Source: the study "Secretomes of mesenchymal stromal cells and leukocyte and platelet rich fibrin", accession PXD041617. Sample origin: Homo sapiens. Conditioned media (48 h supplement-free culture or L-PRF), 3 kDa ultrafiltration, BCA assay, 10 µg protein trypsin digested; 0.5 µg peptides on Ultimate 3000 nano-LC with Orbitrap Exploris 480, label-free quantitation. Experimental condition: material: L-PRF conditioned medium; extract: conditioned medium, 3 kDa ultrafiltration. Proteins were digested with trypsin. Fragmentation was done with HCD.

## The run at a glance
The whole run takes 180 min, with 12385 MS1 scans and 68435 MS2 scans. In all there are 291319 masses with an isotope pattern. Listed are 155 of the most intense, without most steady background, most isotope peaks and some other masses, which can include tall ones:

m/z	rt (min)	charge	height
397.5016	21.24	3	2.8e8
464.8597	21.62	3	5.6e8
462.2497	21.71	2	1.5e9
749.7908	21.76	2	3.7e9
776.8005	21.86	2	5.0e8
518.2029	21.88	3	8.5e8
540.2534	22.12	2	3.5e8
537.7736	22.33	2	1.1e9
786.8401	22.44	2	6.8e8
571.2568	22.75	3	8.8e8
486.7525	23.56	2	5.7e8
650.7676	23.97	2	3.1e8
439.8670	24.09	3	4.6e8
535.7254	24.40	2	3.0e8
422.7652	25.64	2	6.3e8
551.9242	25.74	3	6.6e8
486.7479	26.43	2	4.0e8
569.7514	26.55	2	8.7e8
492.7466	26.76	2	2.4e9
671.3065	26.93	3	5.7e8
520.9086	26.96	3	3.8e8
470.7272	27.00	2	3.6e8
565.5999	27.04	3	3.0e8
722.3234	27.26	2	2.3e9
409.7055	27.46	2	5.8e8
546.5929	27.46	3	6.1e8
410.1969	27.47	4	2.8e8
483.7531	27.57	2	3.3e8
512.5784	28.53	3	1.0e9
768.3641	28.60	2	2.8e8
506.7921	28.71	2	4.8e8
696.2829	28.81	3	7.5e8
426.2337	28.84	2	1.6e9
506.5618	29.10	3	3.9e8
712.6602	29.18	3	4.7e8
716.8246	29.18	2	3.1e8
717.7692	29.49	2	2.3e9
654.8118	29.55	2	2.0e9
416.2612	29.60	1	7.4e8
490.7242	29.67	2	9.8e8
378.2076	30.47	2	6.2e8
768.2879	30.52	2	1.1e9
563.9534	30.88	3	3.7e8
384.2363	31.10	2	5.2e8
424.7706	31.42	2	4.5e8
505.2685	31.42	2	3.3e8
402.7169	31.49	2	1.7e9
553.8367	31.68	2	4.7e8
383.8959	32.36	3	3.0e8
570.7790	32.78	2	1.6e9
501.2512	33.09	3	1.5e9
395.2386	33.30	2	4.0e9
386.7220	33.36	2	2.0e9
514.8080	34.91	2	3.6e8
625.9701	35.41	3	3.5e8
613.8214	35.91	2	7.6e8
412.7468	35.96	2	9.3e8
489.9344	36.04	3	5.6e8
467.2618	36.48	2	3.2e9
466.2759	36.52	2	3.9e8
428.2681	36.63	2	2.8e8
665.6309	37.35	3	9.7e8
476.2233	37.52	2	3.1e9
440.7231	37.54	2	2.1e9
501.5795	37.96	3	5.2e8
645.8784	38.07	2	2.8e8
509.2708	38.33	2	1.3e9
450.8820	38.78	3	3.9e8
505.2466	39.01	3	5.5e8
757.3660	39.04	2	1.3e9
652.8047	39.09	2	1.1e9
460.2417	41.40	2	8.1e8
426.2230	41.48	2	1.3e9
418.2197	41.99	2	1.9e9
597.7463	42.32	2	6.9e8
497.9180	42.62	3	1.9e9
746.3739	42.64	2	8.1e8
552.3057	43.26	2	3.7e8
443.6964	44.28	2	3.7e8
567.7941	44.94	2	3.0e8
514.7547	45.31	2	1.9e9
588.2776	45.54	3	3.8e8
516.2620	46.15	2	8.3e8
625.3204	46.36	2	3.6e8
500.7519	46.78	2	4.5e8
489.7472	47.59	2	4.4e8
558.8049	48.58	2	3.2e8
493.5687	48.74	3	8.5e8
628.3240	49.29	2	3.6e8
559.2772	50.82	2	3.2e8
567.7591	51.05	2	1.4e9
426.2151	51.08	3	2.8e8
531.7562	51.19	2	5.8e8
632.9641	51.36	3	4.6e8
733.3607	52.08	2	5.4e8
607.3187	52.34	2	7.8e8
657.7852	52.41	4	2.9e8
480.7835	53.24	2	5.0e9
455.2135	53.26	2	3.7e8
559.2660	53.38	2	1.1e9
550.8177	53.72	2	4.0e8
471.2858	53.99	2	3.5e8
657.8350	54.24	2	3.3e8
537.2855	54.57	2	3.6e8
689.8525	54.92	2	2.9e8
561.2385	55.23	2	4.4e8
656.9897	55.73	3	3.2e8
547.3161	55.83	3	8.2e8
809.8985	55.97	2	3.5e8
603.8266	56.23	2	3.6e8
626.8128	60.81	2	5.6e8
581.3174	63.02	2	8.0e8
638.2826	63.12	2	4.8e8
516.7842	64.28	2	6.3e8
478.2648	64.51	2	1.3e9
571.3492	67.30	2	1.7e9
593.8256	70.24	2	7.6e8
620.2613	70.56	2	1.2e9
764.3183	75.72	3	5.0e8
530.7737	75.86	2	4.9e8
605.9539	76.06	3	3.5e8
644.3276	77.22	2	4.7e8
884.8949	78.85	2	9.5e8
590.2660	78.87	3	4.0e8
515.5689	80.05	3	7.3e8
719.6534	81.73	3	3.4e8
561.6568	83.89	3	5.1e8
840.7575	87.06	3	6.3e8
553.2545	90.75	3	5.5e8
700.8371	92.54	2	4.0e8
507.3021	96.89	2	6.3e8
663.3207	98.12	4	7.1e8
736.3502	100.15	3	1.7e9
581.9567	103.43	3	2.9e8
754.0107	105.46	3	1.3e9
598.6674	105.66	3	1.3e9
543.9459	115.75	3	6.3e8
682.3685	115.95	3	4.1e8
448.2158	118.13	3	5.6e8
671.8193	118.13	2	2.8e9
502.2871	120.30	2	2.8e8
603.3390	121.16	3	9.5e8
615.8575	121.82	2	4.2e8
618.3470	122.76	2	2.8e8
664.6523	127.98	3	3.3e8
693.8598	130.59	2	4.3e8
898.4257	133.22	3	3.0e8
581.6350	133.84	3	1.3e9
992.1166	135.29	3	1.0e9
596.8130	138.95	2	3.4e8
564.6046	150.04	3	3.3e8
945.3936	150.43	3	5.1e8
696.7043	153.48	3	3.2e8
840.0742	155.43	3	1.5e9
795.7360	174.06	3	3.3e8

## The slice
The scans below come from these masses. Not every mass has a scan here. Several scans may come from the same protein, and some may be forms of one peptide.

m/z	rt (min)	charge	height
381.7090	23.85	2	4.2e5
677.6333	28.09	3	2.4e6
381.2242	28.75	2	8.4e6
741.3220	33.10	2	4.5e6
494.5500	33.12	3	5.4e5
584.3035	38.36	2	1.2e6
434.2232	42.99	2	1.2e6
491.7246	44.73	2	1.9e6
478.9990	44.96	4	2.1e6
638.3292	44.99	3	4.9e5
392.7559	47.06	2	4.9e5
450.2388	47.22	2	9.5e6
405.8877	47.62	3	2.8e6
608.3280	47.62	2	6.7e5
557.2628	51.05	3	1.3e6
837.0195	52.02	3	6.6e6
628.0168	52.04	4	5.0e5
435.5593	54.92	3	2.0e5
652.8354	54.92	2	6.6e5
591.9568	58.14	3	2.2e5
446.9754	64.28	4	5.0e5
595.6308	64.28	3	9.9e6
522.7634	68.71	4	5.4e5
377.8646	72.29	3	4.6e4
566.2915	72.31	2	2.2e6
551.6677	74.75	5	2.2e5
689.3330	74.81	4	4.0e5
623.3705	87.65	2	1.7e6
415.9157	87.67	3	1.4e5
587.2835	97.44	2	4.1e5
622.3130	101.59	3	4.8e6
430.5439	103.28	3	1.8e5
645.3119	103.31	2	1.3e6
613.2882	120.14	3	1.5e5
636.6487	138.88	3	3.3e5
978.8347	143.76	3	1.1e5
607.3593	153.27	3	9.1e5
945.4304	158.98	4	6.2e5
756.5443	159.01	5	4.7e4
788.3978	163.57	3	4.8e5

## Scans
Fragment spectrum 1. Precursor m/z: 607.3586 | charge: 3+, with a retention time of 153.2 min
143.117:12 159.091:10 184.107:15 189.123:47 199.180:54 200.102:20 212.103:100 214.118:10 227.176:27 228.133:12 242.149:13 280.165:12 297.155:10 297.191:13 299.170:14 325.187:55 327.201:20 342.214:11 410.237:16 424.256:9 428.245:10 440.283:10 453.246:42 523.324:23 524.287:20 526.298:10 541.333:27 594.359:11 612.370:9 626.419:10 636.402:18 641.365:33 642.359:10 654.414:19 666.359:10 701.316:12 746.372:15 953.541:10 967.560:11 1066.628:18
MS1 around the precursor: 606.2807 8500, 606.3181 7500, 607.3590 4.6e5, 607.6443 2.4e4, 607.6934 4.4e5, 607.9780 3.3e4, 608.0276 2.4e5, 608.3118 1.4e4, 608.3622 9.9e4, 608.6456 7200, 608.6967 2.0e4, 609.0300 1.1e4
Peaks accounted for:
189.12 y(2)
199.18 a(2)
214.12 int(GGV)
227.18 b(2)
228.13 int(LGG)
299.17 y(3)-H2O
325.19 int(LPN)
327.20 int(LGGV)
424.26 int(VLPN)
440.28 b(5)
453.25 int(PNIQ)
523.32 b(6)-H2O
524.29 int(PNIQA)
541.33 b(6)
626.42 a(7)
636.40 b(7)-H2O
641.37 y(6)
654.41 b(7)
967.56 b(11)
1066.63 b(12)
Proposed peptides:
  LLGGVTIAQGGVLPNIQAV (0.90)
From: Histone H2AX (H2AX, P16104) (or a close relative)

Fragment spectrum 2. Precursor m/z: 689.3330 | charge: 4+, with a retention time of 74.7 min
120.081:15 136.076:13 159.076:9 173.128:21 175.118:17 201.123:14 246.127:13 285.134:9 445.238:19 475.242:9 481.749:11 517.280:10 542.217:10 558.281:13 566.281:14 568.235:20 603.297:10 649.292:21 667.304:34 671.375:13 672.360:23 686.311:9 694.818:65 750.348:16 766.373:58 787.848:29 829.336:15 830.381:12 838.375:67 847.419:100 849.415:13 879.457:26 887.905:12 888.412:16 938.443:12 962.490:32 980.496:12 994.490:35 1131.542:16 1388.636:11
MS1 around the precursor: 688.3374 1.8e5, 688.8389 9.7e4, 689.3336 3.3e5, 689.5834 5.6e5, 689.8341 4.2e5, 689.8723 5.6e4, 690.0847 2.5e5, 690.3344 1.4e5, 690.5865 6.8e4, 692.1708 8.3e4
Peaks accounted for:
120.08 imm F
136.08 imm Y
159.08 int(TG)
173.13 int(TV-CO)
175.12 y(1)
201.12 int(TV)
285.13 int(HF)
475.24 y(3)
481.75 b(9)-H2O^2
542.22 int(PC(+57.02)HF)
566.28 y(8)^2
568.24 b(5)
603.30 y(4)
649.29 b(6)-H2O
667.30 b(6)
686.31 y(10)-NH3^2
694.82 y(10)^2
766.37 b(7)
787.85 y(12)^2
830.38 y(6)-NH3
838.38 y(13)^2
847.42 y(6)
879.46 b(8)
887.91 y(14)^2
888.41 y(14)^2 13C
938.44 y(15)^2
962.49 b(9)-H2O
980.50 b(9)
994.49 y(7)
1131.54 y(8)
1388.64 y(10)
Proposed peptides:
  AEEHTVVLTVTGEPC(+57.02)HFPFQYHR (0.99)
From: Coagulation factor XII (F12, P00748)

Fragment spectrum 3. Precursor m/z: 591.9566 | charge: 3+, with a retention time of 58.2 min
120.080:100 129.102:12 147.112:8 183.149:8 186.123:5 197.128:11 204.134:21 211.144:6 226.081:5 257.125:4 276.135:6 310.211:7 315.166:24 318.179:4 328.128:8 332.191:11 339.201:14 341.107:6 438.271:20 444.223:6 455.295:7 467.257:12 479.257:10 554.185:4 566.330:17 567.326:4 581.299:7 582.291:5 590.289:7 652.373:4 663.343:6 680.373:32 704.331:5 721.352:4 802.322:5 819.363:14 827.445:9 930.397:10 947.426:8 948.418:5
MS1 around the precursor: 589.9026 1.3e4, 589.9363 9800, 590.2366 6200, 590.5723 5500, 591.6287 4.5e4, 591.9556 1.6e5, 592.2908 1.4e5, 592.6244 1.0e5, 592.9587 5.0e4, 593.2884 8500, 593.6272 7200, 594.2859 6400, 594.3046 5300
Peaks accounted for:
120.08 imm F
129.10 y(1)-H2O
147.11 y(1)
183.15 int(PL-CO)
186.12 y(2)-H2O
197.13 b(2)
204.13 y(2)
211.14 int(PL)
226.08 int(N(-17.03)Q)
257.13 int(QQ)
276.14 int(FQ)
310.21 b(3)
315.17 y(3)-NH3
332.19 y(3)
339.20 int(PLQ)
341.11 int(QDN(-17.03))
438.27 b(4)
467.26 int(PLQQ)
479.26 y(4)
566.33 b(5)
590.29 y(5)-NH3
652.37 a(6)
663.34 b(6)-NH3
680.37 b(6)
704.33 y(6)
819.36 y(7)
827.45 b(7)
930.40 y(8)-NH3
947.43 y(8)
Proposed peptides:
  VPLQQNFQDN(-17.03)QFQGK (0.35)
  VPLQQNFQDNQ(-17.03)FQGK (0.35)
The peaks do not settle the modification site.
From: Neutrophil gelatinase-associated lipocalin (LCN2, P80188), if the peptide is right

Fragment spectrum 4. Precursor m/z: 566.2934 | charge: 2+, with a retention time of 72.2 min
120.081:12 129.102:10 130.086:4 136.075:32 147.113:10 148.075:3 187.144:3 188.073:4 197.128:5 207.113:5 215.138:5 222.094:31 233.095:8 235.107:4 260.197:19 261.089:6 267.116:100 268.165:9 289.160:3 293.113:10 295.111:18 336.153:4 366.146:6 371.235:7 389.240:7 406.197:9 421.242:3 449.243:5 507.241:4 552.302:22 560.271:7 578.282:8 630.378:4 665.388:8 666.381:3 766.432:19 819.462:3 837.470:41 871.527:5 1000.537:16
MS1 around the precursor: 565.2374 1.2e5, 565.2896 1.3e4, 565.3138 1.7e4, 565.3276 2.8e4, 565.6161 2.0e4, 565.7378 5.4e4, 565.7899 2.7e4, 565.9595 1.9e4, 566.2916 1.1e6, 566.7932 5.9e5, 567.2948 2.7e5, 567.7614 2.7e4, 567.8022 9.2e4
Peaks accounted for:
129.10 y(1)-H2O
130.09 y(1)-NH3
136.08 imm Y
147.11 y(1)
187.14 int(TI-CO)
197.13 int(TI-H2O)
207.11 int(YA-CO)
215.14 int(TI)
235.11 int(YA)
260.20 y(2)
267.12 a(2)
293.11 int(YE)
295.11 b(2)
336.15 int(YAT)
366.15 b(3)
389.24 y(3)
406.20 int(IYE)
507.24 int(TIYE)
552.30 y(4)
665.39 y(5)
766.43 y(6)
819.46 y(7)-H2O
837.47 y(7)
1000.54 y(8)
Proposed peptides:
  MYATIYELK (0.99)
From: Neutrophil gelatinase-associated lipocalin (LCN2, P80188)

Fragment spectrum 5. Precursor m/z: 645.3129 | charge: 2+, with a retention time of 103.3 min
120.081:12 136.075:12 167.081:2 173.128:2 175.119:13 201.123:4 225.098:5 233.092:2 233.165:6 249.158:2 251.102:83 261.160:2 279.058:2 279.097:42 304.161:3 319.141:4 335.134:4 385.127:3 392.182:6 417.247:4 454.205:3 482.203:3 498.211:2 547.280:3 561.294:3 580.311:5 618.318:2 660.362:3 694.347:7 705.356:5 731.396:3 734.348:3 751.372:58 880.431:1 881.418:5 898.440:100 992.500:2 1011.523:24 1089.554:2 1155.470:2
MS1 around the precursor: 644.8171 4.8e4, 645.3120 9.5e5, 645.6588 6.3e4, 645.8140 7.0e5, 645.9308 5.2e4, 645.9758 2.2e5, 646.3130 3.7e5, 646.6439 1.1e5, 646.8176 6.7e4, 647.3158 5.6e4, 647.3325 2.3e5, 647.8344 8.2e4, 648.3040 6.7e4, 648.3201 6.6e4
Peaks accounted for:
120.08 imm F
136.08 imm Y
175.12 y(1)
233.17 int(IF-CO)
251.10 a(2)
261.16 int(IF)
279.10 b(2)
304.16 y(2)
319.14 int(FGN)
335.13 int(GNY)
392.18 b(3)
417.25 y(3)
482.20 int(FGNY)
580.31 y(4)
694.35 y(5)
734.35 y(6)-NH3
751.37 y(6)
880.43 y(7)-H2O
881.42 y(7)-NH3
898.44 y(7)
1011.52 y(8)
Proposed peptides:
  DYIFGNYIER (0.99)
From: Inter-alpha-trypsin inhibitor heavy chain H3 (ITIH3, Q06033)

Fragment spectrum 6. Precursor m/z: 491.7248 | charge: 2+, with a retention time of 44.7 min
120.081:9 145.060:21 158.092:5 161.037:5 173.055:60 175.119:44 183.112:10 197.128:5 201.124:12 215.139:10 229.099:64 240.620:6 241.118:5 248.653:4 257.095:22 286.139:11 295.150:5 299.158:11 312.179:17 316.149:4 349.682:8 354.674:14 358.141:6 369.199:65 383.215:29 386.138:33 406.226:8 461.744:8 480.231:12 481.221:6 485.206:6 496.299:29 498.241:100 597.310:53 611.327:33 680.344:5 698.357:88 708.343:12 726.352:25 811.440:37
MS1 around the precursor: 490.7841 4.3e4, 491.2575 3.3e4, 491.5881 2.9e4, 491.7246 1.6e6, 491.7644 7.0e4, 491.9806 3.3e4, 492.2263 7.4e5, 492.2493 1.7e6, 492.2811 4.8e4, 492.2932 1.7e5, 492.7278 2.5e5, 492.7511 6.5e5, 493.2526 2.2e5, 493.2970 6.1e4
Peaks accounted for:
158.09 y(1)-NH3
175.12 y(1)
229.10 a(2)
240.62 y(4)-H2O^2
257.10 b(2)
286.14 int(VEG)
295.15 y(2)-NH3
299.16 y(5)^2
312.18 y(2)
354.67 y(6)-H2O^2
358.14 a(3)
369.20 y(3)
386.14 b(3)
480.23 y(4)-H2O
485.21 b(4)
498.24 y(4)
597.31 y(5)
708.34 y(6)-H2O
726.35 y(6)
Proposed peptides:
  C(+39.99)LEVEGHR (0.75)
From: Coagulation factor XII (F12, P00748), if the peptide is right

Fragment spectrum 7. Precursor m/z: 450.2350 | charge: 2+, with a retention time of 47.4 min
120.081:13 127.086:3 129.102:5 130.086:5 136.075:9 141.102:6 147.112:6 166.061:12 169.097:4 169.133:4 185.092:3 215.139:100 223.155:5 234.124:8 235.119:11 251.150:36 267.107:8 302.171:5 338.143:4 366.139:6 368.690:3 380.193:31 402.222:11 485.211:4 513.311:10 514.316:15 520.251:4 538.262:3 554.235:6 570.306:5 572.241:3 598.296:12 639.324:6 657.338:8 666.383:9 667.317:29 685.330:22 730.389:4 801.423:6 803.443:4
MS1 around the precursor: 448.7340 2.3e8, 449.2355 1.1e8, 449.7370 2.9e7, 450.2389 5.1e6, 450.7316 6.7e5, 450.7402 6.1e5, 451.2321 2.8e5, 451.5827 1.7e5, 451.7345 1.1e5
Peaks accounted for:
120.08 imm F
185.09 int(SP)
215.14 y(2)
223.16 a(2)
251.15 b(2)
267.11 int(HE)
302.17 y(3)
338.14 int(HEA)
380.19 b(3)
485.21 int(HEAF)
570.31 a(5)
598.30 b(5)
657.34 a(6)
667.32 b(6)-H2O
685.33 b(6)
Proposed peptides:
  LHEAFSPV (0.95)
From: Coagulation factor XII (F12, P00748)

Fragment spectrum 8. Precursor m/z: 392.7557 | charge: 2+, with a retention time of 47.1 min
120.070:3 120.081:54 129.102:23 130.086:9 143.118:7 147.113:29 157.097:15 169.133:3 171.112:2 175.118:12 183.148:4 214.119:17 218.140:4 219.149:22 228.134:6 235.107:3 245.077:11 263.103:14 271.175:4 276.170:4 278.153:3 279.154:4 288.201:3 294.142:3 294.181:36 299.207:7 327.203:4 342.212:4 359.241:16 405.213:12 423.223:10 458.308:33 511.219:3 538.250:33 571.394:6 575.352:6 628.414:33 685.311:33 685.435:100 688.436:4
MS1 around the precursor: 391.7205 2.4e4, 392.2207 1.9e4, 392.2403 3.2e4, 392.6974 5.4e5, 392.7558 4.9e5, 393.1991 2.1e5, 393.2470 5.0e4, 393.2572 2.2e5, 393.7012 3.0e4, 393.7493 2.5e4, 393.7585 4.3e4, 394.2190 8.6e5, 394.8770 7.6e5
Peaks accounted for:
129.10 a(2)
143.12 int(GL-CO)
157.10 b(2)
171.11 int(GL)
175.12 y(1)
214.12 b(3)
228.13 int(GGL)
271.18 y(2)-NH3
288.20 y(2)
299.21 a(4)
327.20 b(4)
342.21 y(3)-NH3
359.24 y(3)
458.31 y(4)
571.39 y(5)
628.41 y(6)
685.44 y(7)
Proposed peptides:
  VGGLVALR (0.99)
From: Coagulation factor XII (F12, P00748)

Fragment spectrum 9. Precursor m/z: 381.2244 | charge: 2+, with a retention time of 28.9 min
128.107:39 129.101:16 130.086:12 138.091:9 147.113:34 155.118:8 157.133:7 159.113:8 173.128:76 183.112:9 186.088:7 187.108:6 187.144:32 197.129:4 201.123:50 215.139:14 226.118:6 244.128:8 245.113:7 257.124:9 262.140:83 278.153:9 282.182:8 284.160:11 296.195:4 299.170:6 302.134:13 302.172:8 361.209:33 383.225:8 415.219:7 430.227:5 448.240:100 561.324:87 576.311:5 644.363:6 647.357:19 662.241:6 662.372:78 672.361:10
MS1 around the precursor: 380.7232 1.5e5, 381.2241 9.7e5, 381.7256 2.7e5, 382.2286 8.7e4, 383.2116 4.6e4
Peaks accounted for:
129.10 y(1)-H2O
130.09 y(1)-NH3
147.11 y(1)
159.11 int(SV-CO)
173.13 a(2)
183.11 b(2)-H2O
187.11 int(SV)
187.14 int(TI-CO)
197.13 int(TI-H2O)
201.12 b(2)
215.14 int(TI)
244.13 y(2)-H2O
245.11 y(2)-NH3
262.14 y(2)
284.16 int(TIS-H2O)
296.20 b(3)-H2O
302.13 int(SVD)
302.17 int(TIS)
361.21 y(3)
383.23 b(4)-H2O
415.22 int(ISVD)
430.23 y(4)-H2O
448.24 y(4)
561.32 y(5)
644.36 y(6)-H2O
662.37 y(6)
Proposed peptides:
  VTISVDK (0.98)
From: Immunoglobulin heavy variable 4-4 (IGHV4-4, A0A075B6R2) (or a close relative)

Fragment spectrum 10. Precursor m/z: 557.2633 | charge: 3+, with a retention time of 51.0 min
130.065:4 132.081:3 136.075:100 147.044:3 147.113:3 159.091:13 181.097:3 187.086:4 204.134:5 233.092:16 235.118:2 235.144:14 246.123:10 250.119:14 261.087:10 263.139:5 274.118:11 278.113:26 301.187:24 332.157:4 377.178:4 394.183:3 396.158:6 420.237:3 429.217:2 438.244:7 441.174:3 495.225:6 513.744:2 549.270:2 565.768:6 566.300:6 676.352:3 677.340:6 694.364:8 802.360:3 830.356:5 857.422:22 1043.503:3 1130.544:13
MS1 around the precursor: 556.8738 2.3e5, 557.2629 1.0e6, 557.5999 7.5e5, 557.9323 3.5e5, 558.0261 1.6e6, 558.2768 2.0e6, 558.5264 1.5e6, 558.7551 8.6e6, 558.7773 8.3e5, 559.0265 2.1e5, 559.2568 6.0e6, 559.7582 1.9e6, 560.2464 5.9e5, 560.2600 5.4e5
Peaks accounted for:
136.08 imm Y
147.11 y(1)
159.09 imm W
204.13 y(2)
235.12 int(HP)
235.14 int(YV-CO)
246.12 int(SW-CO)
250.12 a(2)
261.09 b(2)-NH3
263.14 int(YV)
274.12 int(SW)
278.11 b(2)
301.19 y(3)
377.18 int(NYV)
394.18 int(QQH)
420.24 y(4)-H2O
429.22 y(7)^2
438.24 y(4)
441.17 b(3)
513.74 y(8)-NH3^2
549.27 y(5)-NH3
565.77 y(9)^2
566.30 y(5)
677.34 y(6)-NH3
694.36 y(6)
857.42 y(7)
1043.50 y(8)
1130.54 y(9)
Proposed peptides:
  YNYVSWYQQHPGK (0.99)
From: Immunoglobulin lambda variable 2-8 (IGLV2-8, P01709) (or a close relative)

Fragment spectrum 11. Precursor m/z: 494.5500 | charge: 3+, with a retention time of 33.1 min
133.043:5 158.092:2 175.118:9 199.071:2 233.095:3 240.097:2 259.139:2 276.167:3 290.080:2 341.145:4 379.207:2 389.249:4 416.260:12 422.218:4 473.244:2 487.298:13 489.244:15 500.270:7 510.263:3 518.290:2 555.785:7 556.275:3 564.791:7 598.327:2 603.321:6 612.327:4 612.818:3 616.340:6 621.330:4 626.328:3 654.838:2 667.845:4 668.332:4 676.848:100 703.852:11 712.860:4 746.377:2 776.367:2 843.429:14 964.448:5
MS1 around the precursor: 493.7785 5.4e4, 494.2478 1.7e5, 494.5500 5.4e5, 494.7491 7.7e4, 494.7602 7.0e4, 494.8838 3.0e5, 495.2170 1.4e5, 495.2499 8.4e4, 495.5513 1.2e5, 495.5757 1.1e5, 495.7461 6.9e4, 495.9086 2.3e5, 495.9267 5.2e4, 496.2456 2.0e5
Peaks accounted for:
133.04 imm C(cam)
158.09 y(1)-NH3
175.12 y(1)
240.10 b(2)-H2O
341.15 b(3)-H2O
416.26 y(4)
487.30 y(5)
598.33 y(6)-H2O
616.34 y(6)
776.37 y(7)
Proposed peptides:
  EQTMSEC(+57.02)EAGALR (0.90)
From: Complement component C7 (C7, P10643)

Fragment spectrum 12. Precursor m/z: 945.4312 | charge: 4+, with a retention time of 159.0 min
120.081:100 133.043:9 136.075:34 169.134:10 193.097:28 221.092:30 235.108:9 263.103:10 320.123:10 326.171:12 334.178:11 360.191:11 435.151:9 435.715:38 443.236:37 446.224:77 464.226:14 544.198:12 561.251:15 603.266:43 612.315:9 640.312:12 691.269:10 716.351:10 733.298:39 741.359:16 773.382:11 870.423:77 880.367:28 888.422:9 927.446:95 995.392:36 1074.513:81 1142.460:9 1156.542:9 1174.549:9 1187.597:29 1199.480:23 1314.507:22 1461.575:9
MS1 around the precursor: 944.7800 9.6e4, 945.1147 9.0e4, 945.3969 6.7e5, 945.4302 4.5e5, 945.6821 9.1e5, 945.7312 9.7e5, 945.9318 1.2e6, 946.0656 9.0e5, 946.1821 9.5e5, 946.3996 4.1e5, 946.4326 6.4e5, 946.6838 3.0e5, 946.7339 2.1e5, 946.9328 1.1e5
Peaks accounted for:
120.08 imm F
133.04 imm C(cam)
136.08 imm Y
193.10 a(2)
221.09 b(2)
326.17 int(PVE)
334.18 b(3)
435.72 y(8)^2
443.24 y(4)
464.23 y(9)^2
603.27 y(5)
640.31 int(PVEGAW)
870.42 y(8)
927.45 y(9)
1187.60 y(11)
Proposed peptides:
  GYIPVEGAWTFGQTMYTDADEC(+57.02)VIFGPGLC(+57.02)PNGR (0.90)
From: Latent-transforming growth factor beta-binding protein 2 (LTBP2, Q14767)
Probably co-isolated: LTYAYFAGGDAGDAFDGFDFGDDPSDK/3 at m/z 945.40, with y(4) 446.22, y(5) 561.25, y(7) 733.30, y(8) 880.37, y(9) 995.39, y(10) 1142.46, y(11) 1199.48, y(12) 1314.51, y(13) 1461.58

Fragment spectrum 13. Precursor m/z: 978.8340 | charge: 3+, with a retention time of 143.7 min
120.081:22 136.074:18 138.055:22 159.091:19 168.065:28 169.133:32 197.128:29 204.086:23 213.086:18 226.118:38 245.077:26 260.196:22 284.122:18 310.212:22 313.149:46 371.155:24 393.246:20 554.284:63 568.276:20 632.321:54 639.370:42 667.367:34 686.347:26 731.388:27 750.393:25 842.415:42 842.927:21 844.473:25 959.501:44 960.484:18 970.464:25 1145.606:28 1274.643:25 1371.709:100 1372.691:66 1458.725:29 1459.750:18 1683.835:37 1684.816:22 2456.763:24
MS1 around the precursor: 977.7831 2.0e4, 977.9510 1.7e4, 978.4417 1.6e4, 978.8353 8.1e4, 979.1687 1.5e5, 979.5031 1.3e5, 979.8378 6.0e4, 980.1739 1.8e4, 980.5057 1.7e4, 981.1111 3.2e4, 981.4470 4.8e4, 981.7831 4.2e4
Peaks accounted for:
169.13 int(PV-CO)
197.13 int(PV)
213.09 int(DP)
226.12 int(PQ)
245.08 b(2)
260.20 y(2)
284.12 int(DPA)
310.21 int(LPV)
313.15 int(SPQ)
371.16 int(DPAS)
554.28 b(5)
632.32 y(5)
639.37 a(6)
667.37 b(6)
686.35 y(12)^2
731.39 y(6)
750.39 b(7)-H2O
842.42 y(15)^2
844.47 y(7)
959.50 y(8)
1145.61 y(10)
1274.64 y(11)
1371.71 y(12)
1458.73 y(13)
1459.75 b(14)-NH3
1683.84 y(15)
Proposed peptides:
  EDLPVITIDPASPQSPESVDLVNEELK (0.99)
From: Sodium/hydrogen exchanger 1 (SLC9A1, P19634)

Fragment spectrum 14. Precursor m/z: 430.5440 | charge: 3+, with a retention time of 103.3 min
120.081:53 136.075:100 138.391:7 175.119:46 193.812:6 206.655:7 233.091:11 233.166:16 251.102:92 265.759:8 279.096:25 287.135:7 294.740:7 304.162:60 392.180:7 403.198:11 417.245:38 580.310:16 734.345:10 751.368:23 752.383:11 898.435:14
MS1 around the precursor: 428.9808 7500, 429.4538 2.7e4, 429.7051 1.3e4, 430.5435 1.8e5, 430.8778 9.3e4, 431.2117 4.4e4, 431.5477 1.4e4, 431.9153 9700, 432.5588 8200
Same neutral mass as scan 5, in a different charge state and at about the same time. Recurring here: scan 5's b(2), b(3), y(1), y(2), y(3), y(4), y(6) and y(7).
Peaks accounted for:
120.08 imm F
136.08 imm Y
175.12 y(1)
251.10 a(2)
279.10 b(2)
287.14 y(2)-NH3
304.16 y(2)
392.18 b(3)
417.25 y(3)
580.31 y(4)
734.35 y(6)-NH3
751.37 y(6)
898.44 y(7)
Proposed peptides:
  DYIFGNYIER (0.99)
From: Inter-alpha-trypsin inhibitor heavy chain H3 (ITIH3, Q06033)

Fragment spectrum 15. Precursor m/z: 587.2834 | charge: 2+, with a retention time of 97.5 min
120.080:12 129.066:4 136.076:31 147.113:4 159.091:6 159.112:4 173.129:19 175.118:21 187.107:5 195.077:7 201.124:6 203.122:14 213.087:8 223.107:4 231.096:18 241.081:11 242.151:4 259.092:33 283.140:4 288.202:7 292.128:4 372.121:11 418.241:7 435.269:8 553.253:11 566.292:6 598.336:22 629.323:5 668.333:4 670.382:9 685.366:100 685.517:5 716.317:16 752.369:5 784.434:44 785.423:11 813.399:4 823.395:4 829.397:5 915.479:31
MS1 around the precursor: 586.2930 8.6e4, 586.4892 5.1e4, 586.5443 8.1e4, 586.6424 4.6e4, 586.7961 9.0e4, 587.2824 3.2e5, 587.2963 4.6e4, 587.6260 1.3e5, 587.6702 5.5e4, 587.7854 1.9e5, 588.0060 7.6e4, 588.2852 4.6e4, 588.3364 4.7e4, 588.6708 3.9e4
Peaks accounted for:
120.08 imm F
136.08 imm Y
159.11 int(VS-CO)
175.12 y(1)
187.11 int(VS)
231.10 a(2)
241.08 b(2)-H2O
259.09 b(2)
288.20 y(2)
372.12 b(3)-H2O
418.24 y(3)-NH3
435.27 y(3)
598.34 y(4)
668.33 y(5)-NH3
685.37 y(5)
784.43 y(6)
915.48 y(7)
Proposed peptides:
  EEMVSYFLR (0.99)
From: RAS guanyl-releasing protein 2 (RASGRP2, Q7LDG7)

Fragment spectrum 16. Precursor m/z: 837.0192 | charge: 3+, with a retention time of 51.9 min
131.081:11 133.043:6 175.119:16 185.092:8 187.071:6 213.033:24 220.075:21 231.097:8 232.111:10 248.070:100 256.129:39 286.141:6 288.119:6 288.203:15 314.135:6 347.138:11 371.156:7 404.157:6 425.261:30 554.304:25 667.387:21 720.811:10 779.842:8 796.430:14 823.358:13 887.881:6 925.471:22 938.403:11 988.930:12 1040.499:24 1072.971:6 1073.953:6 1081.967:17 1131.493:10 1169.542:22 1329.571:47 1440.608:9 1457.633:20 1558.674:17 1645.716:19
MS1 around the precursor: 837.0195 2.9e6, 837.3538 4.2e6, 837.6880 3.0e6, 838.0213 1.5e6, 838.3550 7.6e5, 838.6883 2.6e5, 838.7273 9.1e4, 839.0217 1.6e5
Peaks accounted for:
133.04 imm C(cam)
175.12 y(1)
187.07 int(GE)
220.08 a(2)
231.10 int(ET)
248.07 b(2)
286.14 int(VGE)
288.12 int(GET)
288.20 y(2)
347.14 b(3)
404.16 b(4)
425.26 y(3)
554.30 y(4)
667.39 y(5)
720.81 y(11)-NH3^2
779.84 y(12)^2
796.43 y(6)
823.36 y(13)^2
887.88 y(14)^2
925.47 y(7)
938.40 y(15)^2
988.93 y(16)^2
1040.50 y(8)
1081.97 y(18)^2
1131.49 y(19)^2
1169.54 y(9)
1329.57 y(10)
1440.61 y(11)-NH3
1457.63 y(11)
1558.67 y(12)
1645.72 y(13)
Proposed peptides:
  SC(+57.02)VGETTESTQC(+57.02)EDEELEHLR (0.99)
From: Complement component C7 (C7, P10643)

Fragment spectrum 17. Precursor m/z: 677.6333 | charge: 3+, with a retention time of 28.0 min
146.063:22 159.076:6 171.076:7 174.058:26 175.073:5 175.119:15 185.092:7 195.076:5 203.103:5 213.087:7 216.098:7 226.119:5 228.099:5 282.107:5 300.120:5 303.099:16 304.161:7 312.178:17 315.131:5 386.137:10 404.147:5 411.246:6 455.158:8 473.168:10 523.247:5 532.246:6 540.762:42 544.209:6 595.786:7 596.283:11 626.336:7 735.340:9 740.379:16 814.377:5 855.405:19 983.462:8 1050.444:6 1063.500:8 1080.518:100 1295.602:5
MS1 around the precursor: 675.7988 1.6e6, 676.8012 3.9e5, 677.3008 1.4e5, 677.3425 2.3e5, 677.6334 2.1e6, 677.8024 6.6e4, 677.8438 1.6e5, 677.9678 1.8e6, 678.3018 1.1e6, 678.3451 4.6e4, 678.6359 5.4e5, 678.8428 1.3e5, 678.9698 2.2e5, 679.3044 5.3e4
Peaks accounted for:
146.06 a(1)
159.08 int(SA)
174.06 b(1)
175.12 y(1)
216.10 int(SQ)
226.12 int(QP)
303.10 b(2)
312.18 y(2)
386.14 b(3)-H2O
404.15 b(3)
411.25 y(3)
473.17 b(4)-H2O
532.25 y(9)-NH3^2
540.76 y(9)^2
544.21 b(5)-H2O
595.79 y(10)-H2O^2
596.28 y(10)-NH3^2
626.34 y(5)
735.34 y(13)^2
740.38 y(6)
814.38 y(15)^2
855.41 y(7)
983.46 y(8)
1063.50 y(9)-NH3
1080.52 y(9)
1295.60 y(11)
Proposed peptides:
  (+42.01)-METSASSSQPQDNSQVHR (0.99)
From: Transmembrane protein 40 (TMEM40, Q8WWA1)

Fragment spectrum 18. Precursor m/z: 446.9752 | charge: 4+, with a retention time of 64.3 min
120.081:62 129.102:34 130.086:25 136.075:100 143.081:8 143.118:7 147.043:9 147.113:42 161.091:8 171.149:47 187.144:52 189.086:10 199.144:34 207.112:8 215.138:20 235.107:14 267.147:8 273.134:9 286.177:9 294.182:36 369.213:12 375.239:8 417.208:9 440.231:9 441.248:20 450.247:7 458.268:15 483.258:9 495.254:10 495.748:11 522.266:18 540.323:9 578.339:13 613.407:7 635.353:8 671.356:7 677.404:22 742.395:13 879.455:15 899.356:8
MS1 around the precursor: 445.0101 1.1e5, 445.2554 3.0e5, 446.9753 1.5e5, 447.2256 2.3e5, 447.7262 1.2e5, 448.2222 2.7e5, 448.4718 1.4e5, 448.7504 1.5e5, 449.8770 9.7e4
Peaks accounted for:
120.08 imm F
129.10 y(1)-H2O
130.09 y(1)-NH3
136.08 imm Y
147.11 y(1)
161.09 int(ST-CO)
171.15 a(2)
189.09 int(ST)
199.14 b(2)
286.18 b(3)
294.18 y(2)
369.21 b(4)-H2O
440.23 y(7)^2
441.25 y(3)
483.26 b(5)-H2O
495.75 y(8)-NH3^2
540.32 y(4)
671.36 y(5)
742.40 y(6)
879.46 y(7)
Proposed peptides:
  VVSTNYNQHAMVFFK (0.99)
From: Neutrophil gelatinase-associated lipocalin (LCN2, P80188)

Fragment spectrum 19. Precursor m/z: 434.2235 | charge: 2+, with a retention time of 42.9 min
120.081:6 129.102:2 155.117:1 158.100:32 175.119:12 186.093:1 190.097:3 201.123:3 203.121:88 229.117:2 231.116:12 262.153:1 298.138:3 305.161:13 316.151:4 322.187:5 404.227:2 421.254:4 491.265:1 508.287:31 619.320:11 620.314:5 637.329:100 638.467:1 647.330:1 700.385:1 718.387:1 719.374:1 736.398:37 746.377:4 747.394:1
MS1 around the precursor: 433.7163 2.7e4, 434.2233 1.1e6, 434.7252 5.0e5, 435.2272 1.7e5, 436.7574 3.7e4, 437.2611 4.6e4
Peaks accounted for:
120.08 imm F
175.12 y(1)
201.12 int(VE-CO)
203.12 a(2)
229.12 int(VE)
231.12 b(2)
298.14 int(VES-H2O)
305.16 y(2)-NH3
316.15 int(VES)
322.19 y(2)
404.23 y(3)-NH3
421.25 y(3)
491.27 y(4)-NH3
508.29 y(4)
619.32 y(5)-H2O
637.33 y(5)
718.39 y(6)-H2O
719.37 y(6)-NH3
736.40 y(6)
Proposed peptides:
  MVESVFR (0.99)
From: RAS guanyl-releasing protein 2 (RASGRP2, Q7LDG7)

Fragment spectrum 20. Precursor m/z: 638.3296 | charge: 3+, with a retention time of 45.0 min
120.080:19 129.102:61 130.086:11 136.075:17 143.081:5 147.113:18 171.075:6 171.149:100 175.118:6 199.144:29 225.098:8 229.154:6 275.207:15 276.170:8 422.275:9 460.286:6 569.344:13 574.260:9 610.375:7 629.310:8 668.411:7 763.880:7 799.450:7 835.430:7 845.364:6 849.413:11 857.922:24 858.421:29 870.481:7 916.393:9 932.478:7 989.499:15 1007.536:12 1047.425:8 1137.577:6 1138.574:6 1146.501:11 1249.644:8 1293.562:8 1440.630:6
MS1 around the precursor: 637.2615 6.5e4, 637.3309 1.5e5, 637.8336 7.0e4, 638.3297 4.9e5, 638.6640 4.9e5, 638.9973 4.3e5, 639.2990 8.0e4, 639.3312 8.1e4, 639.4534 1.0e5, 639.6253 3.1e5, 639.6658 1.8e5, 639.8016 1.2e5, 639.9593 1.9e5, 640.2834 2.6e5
Against scan 18, this peptide measures about 128.10 Da heavier. The peaks in common include scan 18's b(2) and y(1). Shifted by that mass: scan 18's y(2) to 422.28 (y(3) here), y(3) to 569.34 (y(4) here), y(4) to 668.41 (y(5) here), y(5) to 799.45 (y(6) here), y(6) to 870.48 (y(7) here).
Peaks accounted for:
120.08 imm F
129.10 y(1)-H2O
130.09 y(1)-NH3
136.08 imm Y
147.11 y(1)
171.15 a(2)
199.14 b(2)
275.21 y(2)
276.17 int(FK)
422.28 y(3)
569.34 y(4)
668.41 y(5)
763.88 y(12)^2
799.45 y(6)
849.41 y(14)-NH3^2
857.92 y(14)^2
858.42 y(14)^2 13C
870.48 y(7)
1007.54 y(8)
1249.64 y(10)
Proposed peptides:
  VVSTNYNQHAMVFFKK (0.99)
From: Neutrophil gelatinase-associated lipocalin (LCN2, P80188)

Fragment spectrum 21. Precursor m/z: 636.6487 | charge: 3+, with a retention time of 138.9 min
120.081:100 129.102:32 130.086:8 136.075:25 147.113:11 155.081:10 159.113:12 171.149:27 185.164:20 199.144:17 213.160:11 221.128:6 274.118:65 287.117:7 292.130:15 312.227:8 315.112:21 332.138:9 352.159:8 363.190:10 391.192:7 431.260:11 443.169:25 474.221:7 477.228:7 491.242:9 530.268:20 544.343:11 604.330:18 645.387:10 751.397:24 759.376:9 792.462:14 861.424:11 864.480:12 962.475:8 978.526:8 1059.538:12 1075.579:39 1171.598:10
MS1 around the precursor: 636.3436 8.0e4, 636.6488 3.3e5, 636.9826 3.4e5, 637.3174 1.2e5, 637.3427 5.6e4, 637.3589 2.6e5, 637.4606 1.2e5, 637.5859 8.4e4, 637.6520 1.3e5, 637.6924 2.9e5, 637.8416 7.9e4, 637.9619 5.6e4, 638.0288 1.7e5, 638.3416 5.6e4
Peaks accounted for:
120.08 imm F
129.10 y(1)-H2O
130.09 y(1)-NH3
147.11 y(1)
155.08 int(PG)
274.12 b(2)-H2O
292.13 b(2)
315.11 int(PGC(+57.02))
391.19 b(3)
431.26 y(4)
443.17 int(PGC(+57.02)Q)
544.34 y(5)
645.39 y(6)
759.38 y(14)^2
792.46 y(7)
978.53 y(9)
1075.58 y(10)
Proposed peptides:
  (+43.01)-TFVPGC(+57.02)QPGEFTLGNIK (0.90)
From: Neutrophil gelatinase-associated lipocalin (LCN2, P80188)

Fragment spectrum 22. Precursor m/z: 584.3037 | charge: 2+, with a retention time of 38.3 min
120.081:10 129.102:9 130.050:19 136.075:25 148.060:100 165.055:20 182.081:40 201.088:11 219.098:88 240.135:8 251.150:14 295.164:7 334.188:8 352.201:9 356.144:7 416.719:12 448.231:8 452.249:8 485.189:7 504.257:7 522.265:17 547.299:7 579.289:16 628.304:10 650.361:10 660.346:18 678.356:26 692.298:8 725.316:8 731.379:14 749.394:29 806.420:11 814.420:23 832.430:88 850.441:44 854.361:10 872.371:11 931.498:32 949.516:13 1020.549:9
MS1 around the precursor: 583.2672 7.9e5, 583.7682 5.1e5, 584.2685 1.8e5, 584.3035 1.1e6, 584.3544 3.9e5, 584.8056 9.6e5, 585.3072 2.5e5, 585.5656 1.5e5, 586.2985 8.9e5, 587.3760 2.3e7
Peaks accounted for:
130.05 y(1)-H2O
148.06 y(1)
201.09 y(2)-H2O
219.10 y(2)
416.72 b(9)-H2O^2
504.26 b(5)-H2O
522.27 b(5)
579.29 b(6)
650.36 a(7)
660.35 b(7)-H2O
678.36 b(7)
731.38 b(8)-H2O
749.39 b(8)
832.43 b(9)-H2O
850.44 b(9)
931.50 b(10)-H2O
949.52 b(10)
1020.55 b(11)
Proposed peptides:
  EGVVHGVATVAE (0.99)
From: Alpha-synuclein (SNCA, P37840)

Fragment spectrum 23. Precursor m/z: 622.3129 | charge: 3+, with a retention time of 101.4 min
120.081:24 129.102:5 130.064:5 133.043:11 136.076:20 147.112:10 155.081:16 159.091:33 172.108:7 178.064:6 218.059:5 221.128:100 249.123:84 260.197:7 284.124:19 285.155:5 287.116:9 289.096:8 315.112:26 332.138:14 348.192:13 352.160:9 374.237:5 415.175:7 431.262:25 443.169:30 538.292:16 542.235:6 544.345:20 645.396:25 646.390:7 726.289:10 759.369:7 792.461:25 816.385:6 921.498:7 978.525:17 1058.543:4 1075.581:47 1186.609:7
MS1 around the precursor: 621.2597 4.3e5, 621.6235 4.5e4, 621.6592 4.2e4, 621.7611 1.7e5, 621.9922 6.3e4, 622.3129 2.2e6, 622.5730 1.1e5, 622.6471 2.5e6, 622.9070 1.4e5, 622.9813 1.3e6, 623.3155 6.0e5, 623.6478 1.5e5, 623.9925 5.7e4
Compared with scan 21, this peptide measures about 43.01 Da lighter. Recurring here: scan 21's y(1), y(4), y(5), y(6), y(7), y(9), y(10) and y(14)^2. Shifted by that mass: that scan's b(2) to 249.12, b(3) to 348.19.
Peaks accounted for:
120.08 imm F
129.10 y(1)-H2O
133.04 imm C(cam)
147.11 y(1)
155.08 int(PG)
218.06 int(GC(+57.02))
221.13 a(2)
249.12 b(2)
260.20 y(2)
284.12 int(PGE)
285.16 int(LGN)
289.10 int(C(+57.02)Q)
315.11 int(PGC(+57.02))
348.19 b(3)
374.24 y(3)
431.26 y(4)
443.17 int(PGC(+57.02)Q)
538.29 y(10)^2
544.35 y(5)
645.40 y(6)
759.37 y(14)^2
792.46 y(7)
921.50 y(8)
978.53 y(9)
1058.54 y(10)-NH3
1075.58 y(10)
1186.61 y(11)-NH3
Proposed peptides:
  TFVPGC(+57.02)QPGEFTLGNIK (0.99)
From: Neutrophil gelatinase-associated lipocalin (LCN2, P80188)

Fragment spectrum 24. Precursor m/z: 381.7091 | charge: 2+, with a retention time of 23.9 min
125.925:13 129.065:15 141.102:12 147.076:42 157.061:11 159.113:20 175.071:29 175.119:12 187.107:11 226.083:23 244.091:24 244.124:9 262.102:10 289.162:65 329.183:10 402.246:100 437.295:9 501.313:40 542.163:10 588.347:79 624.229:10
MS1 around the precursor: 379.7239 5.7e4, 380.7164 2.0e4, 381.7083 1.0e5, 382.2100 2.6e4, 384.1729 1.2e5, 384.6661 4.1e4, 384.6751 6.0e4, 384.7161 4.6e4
Peaks accounted for:
147.08 a(2)
157.06 b(2)-H2O
159.11 int(SV-CO)
175.07 b(2)
175.12 y(1)
187.11 int(SV)
244.09 b(3)-H2O
262.10 b(3)
289.16 y(3)
329.18 y(7)-H2O^2
402.25 y(4)
501.31 y(5)
588.35 y(6)
Proposed peptides:
  SSSVLGGR (0.99)
From: RAS guanyl-releasing protein 2 (RASGRP2, Q7LDG7)

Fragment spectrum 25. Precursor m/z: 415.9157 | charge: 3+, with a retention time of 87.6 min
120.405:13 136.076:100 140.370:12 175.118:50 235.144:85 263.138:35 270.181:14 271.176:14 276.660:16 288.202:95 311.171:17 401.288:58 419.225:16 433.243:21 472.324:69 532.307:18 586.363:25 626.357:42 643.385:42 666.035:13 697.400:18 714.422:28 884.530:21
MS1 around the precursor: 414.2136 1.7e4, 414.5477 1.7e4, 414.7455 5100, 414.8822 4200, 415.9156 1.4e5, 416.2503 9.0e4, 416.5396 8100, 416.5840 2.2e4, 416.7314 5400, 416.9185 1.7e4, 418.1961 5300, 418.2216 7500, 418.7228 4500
Peaks accounted for:
136.08 imm Y
175.12 y(1)
235.14 a(2)
263.14 b(2)
270.18 int(VGL)
271.18 y(2)-NH3
288.20 y(2)
401.29 y(3)
419.23 b(4)
472.32 y(4)
532.31 b(5)
586.36 y(5)
626.36 y(6)-NH3
643.39 y(6)
697.40 y(7)-NH3
714.42 y(7)
884.53 y(9)
Proposed peptides:
  YVVGLAGNAILR (0.99)
From: Neutrophil gelatinase-associated lipocalin (LCN2, P80188)

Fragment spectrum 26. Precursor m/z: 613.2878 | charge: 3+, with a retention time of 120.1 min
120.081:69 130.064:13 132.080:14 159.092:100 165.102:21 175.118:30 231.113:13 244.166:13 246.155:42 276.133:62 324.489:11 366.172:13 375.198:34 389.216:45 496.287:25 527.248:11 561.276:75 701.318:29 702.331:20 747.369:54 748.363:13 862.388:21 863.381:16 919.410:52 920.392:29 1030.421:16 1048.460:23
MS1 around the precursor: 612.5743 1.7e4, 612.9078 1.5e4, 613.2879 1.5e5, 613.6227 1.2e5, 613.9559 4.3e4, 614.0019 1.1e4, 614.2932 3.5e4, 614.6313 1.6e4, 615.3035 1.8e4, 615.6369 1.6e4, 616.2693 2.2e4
Peaks accounted for:
120.08 imm F
159.09 imm W
175.12 y(1)
246.16 y(2)
276.13 b(2)
375.20 y(3)
389.22 b(3)
561.28 y(4)
862.39 y(6)
919.41 y(7)
1030.42 y(8)-H2O
1048.46 y(8)
Proposed peptides:
  FQILNSSEGDWWEAR (0.99)
From: Tyrosine-protein kinase Fyn (FYN, P06241)

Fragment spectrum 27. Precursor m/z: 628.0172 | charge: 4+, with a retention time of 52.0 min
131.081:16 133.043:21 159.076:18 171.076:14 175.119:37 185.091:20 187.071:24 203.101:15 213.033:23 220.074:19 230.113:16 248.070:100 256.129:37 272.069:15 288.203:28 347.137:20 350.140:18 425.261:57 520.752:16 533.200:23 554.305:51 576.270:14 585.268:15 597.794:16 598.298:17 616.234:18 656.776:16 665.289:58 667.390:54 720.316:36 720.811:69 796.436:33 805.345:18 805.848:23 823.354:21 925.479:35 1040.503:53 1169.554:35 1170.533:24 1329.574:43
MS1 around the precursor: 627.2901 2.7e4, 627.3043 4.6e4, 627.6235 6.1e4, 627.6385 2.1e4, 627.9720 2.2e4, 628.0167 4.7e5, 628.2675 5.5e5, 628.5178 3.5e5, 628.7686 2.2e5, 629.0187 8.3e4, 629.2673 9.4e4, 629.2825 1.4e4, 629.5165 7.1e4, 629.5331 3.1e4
Same neutral mass as scan 16, in a different charge state and at about the same time. The peaks in common include that scan's y(4), y(5), y(6), y(7), y(8), y(9), y(10) and y(13)^2.
Peaks accounted for:
133.04 imm C(cam)
159.08 int(GE-CO)
175.12 y(1)
185.09 int(TT-H2O)
187.07 int(GE)
203.10 int(TT)
220.07 a(2)
230.11 int(TQ)
248.07 b(2)
288.20 y(2)
347.14 b(3)
425.26 y(3)
520.75 y(8)^2
533.20 b(5)
554.31 y(4)
576.27 y(9)-H2O^2
585.27 y(9)^2
616.23 b(6)-H2O
656.78 y(10)-NH3^2
665.29 y(10)^2
667.39 y(5)
720.32 y(11)-H2O^2
720.81 y(11)-NH3^2
796.44 y(6)
823.35 y(13)^2
925.48 y(7)
1040.50 y(8)
1169.55 y(9)
1329.57 y(10)
Proposed peptides:
  SC(+57.02)VGETTESTQC(+57.02)EDEELEHLR (0.99)
From: Complement component C7 (C7, P10643)

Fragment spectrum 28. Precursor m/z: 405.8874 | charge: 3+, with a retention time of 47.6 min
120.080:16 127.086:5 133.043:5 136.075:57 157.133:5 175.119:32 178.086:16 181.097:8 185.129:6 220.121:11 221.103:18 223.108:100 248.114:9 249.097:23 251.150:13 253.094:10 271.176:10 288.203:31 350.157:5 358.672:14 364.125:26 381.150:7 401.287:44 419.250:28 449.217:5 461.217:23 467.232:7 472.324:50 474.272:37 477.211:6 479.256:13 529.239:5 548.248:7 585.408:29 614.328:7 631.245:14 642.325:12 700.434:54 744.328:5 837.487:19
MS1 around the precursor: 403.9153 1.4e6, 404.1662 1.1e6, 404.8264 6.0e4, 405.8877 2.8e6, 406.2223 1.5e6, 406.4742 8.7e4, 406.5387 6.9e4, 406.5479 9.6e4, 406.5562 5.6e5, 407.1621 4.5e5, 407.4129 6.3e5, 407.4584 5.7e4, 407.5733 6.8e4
Peaks accounted for:
136.08 imm Y
157.13 int(LA-CO)
175.12 y(1)
185.13 int(LA)
223.11 a(2)
253.09 int(HD)
271.18 y(2)-NH3
288.20 y(2)
381.15 int(QHD)
401.29 y(3)
419.25 y(7)^2
472.32 y(4)
474.27 y(8)-H2O^2
585.41 y(5)
631.25 b(5)
700.43 y(6)
744.33 b(6)
837.49 y(7)
Proposed peptides:
  SYQHDLALLR (0.99)
From: Coagulation factor XII (F12, P00748)

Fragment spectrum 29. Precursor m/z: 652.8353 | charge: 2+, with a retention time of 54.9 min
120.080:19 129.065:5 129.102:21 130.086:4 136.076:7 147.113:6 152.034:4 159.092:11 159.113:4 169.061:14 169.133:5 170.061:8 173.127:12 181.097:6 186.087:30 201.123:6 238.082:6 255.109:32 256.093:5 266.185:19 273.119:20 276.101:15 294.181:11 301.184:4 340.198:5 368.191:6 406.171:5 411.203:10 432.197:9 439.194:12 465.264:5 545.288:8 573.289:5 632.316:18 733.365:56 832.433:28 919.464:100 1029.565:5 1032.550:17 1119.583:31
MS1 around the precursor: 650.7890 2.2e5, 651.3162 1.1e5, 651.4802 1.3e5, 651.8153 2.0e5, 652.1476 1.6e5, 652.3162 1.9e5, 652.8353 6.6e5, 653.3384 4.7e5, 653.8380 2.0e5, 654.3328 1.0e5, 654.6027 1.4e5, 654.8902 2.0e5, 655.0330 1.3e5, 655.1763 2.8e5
Peaks accounted for:
169.06 b(2)-NH3
173.13 int(SI-CO)
186.09 b(2)
201.12 int(SI)
255.11 b(3)-H2O
256.09 b(3)-NH3
273.12 b(3)
276.10 y(2)
368.19 b(4)-H2O
432.20 y(3)
545.29 y(4)
632.32 y(5)
733.37 y(6)
832.43 y(7)
919.46 y(8)
1029.57 b(10)
1032.55 y(9)
1119.58 y(10)
Proposed peptides:
  GQSISVTSIRPC(+57.02) (0.99)
From: Complement component C7 (C7, P10643)

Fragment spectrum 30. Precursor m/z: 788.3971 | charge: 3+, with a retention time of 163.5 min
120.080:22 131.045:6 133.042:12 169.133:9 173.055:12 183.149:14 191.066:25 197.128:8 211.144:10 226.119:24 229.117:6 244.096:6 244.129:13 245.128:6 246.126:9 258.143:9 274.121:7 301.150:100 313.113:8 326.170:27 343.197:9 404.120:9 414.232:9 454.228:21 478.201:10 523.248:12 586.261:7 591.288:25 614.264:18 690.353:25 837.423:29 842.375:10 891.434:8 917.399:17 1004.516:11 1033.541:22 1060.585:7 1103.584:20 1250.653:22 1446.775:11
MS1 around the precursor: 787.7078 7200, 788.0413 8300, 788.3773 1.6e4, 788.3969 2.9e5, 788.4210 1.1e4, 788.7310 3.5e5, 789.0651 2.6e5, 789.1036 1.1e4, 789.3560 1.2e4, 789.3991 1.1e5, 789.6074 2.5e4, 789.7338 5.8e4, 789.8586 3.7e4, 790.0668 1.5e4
Peaks accounted for:
120.08 imm F
131.05 b(1)
133.04 imm C(cam)
169.13 int(PV-CO)
173.06 y(2)-H2O
183.15 int(LP-CO)
191.07 y(2)
197.13 int(PV)
211.14 int(LP)
226.12 b(2)-H2O
229.12 int(ID)
244.13 b(2)
245.13 int(FP)
246.13 int(C(+57.02)I-CO)
274.12 int(C(+57.02)I)
301.15 b(3)
326.17 int(PID)
414.23 b(4)
454.23 int(LPEN)
478.20 int(PENH)
591.29 int(PENHI)
614.26 int(PIDQC(+57.02))
690.35 int(PENHIV)
891.43 b(8)
917.40 y(8)
1004.52 b(9)
1103.58 b(10)
1250.65 b(11)
1446.78 b(13)
Proposed peptides:
  (+43.01)-SLGLPENHIVFPVPIDQC(+57.02)IDG (0.90)
From: Neutrophil gelatinase-associated lipocalin (LCN2, P80188)

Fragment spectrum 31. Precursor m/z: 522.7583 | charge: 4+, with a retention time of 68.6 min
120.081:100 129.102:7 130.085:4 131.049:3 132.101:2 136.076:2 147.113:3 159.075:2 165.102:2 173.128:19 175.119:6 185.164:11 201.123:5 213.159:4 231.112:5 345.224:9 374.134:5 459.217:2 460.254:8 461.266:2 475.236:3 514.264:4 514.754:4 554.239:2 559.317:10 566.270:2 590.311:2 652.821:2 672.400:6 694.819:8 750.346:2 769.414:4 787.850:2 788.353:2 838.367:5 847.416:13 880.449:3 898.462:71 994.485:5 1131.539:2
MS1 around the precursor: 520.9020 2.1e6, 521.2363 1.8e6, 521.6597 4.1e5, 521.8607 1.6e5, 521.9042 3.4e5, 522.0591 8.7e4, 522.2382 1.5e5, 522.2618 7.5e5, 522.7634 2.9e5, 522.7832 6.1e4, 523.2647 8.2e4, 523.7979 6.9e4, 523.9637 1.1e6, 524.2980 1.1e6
Compared with scan 2, this peptide measures about 666.30 Da lighter. The peaks in common include scan 2's y(3), y(6), y(7), y(8), y(8)^2, y(10)^2, y(12)^2 and y(13)^2. Shifted by that mass: that scan's b(8) to 213.16 (b(2) here).
Peaks accounted for:
120.08 imm F
136.08 imm Y
159.08 int(TG)
173.13 int(TV-CO)
175.12 y(1)
185.16 a(2)
201.12 int(TV)
213.16 b(2)
475.24 y(3)
566.27 y(8)^2
694.82 y(10)^2
750.35 y(11)-H2O^2
787.85 y(12)^2
788.35 y(12)^2 13C
838.37 y(13)^2
847.42 y(6)
994.49 y(7)
1131.54 y(8)
Proposed peptides:
  VLTVTGEPC(+57.02)HFPFQYHR (0.99)
From: Coagulation factor XII (F12, P00748)

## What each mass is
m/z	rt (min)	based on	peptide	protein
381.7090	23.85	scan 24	SSSVLGGR	RASGRP2
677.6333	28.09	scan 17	(+42.01)-METSASSSQPQDNSQVHR	TMEM40
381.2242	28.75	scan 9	VTISVDK	IGHV4-4 (or a close relative)
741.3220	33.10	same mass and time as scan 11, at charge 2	EQTMSEC(+57.02)EAGALR	C7
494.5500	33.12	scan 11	EQTMSEC(+57.02)EAGALR	C7
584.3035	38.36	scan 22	EGVVHGVATVAE	SNCA
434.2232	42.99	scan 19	MVESVFR	RASGRP2
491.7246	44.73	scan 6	C(+39.99)LEVEGHR (uncertain)	F12, if the peptide is right
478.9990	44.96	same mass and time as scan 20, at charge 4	VVSTNYNQHAMVFFKK	LCN2
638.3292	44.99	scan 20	VVSTNYNQHAMVFFKK	LCN2
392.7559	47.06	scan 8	VGGLVALR	F12
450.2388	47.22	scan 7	LHEAFSPV	F12
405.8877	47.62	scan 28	SYQHDLALLR	F12
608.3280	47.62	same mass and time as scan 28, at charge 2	SYQHDLALLR	F12
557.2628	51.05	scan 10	YNYVSWYQQHPGK	IGLV2-8 (or a close relative)
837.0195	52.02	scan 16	SC(+57.02)VGETTESTQC(+57.02)EDEELEHLR	C7
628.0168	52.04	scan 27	SC(+57.02)VGETTESTQC(+57.02)EDEELEHLR	C7
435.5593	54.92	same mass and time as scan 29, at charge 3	GQSISVTSIRPC(+57.02)	C7
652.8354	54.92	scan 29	GQSISVTSIRPC(+57.02)	C7
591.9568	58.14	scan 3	VPLQQNFQDN(-17.03)QFQGK (only a guess)	LCN2, if the peptide is right
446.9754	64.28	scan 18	VVSTNYNQHAMVFFK	LCN2
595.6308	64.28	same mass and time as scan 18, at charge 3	VVSTNYNQHAMVFFK	LCN2
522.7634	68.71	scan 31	VLTVTGEPC(+57.02)HFPFQYHR	F12
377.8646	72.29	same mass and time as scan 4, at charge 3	MYATIYELK	LCN2
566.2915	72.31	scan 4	MYATIYELK	LCN2
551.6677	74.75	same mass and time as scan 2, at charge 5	AEEHTVVLTVTGEPC(+57.02)HFPFQYHR	F12
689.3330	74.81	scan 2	AEEHTVVLTVTGEPC(+57.02)HFPFQYHR	F12
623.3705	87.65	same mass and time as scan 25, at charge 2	YVVGLAGNAILR	LCN2
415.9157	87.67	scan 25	YVVGLAGNAILR	LCN2
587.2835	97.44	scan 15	EEMVSYFLR	RASGRP2
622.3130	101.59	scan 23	TFVPGC(+57.02)QPGEFTLGNIK	LCN2
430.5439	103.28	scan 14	DYIFGNYIER	ITIH3
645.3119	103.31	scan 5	DYIFGNYIER	ITIH3
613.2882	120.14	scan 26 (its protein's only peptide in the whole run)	FQILNSSEGDWWEAR	FYN (rests on one peptide)
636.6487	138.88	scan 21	(+43.01)-TFVPGC(+57.02)QPGEFTLGNIK	LCN2
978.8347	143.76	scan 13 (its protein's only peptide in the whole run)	EDLPVITIDPASPQSPESVDLVNEELK	SLC9A1 (rests on one peptide)
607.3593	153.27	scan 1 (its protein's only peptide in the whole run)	LLGGVTIAQGGVLPNIQAV	H2AX (or a close relative) (rests on one peptide)
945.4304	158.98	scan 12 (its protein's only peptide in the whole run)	GYIPVEGAWTFGQTMYTDADEC(+57.02)VIFGPGLC(+57.02)PNGR	LTBP2 (rests on one peptide)
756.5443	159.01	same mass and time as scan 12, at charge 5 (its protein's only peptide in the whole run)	GYIPVEGAWTFGQTMYTDADEC(+57.02)VIFGPGLC(+57.02)PNGR	LTBP2 (rests on one peptide)
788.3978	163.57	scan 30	(+43.01)-SLGLPENHIVFPVPIDQC(+57.02)IDG	LCN2

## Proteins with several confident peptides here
- Scans 2, 7, 8, 28 and 31: 5 peptides of Coagulation factor XII (F12, P00748). These scans cover residues 33-55, 374-381 and 449-466 of its 615 residues. Scan 6 may belong here too.
- Scans 4, 18, 20, 21, 23, 25 and 30: 6 peptides of Neutrophil gelatinase-associated lipocalin (LCN2, P80188). These scans cover residues 52-63, 71-79, 102-118, 130-145 and 178-198 of its 198 residues. Scan 3 may belong here too.
- Scans 11, 16, 27 and 29: 3 peptides of Complement component C7 (C7, P10643). These scans cover residues 534-554, 812-824 and 827-838 of its 843 residues.
- Scans 15, 19 and 24: 3 peptides of RAS guanyl-releasing protein 2 (RASGRP2, Q7LDG7). These scans cover residues 430-436 and 478-494 of its 609 residues.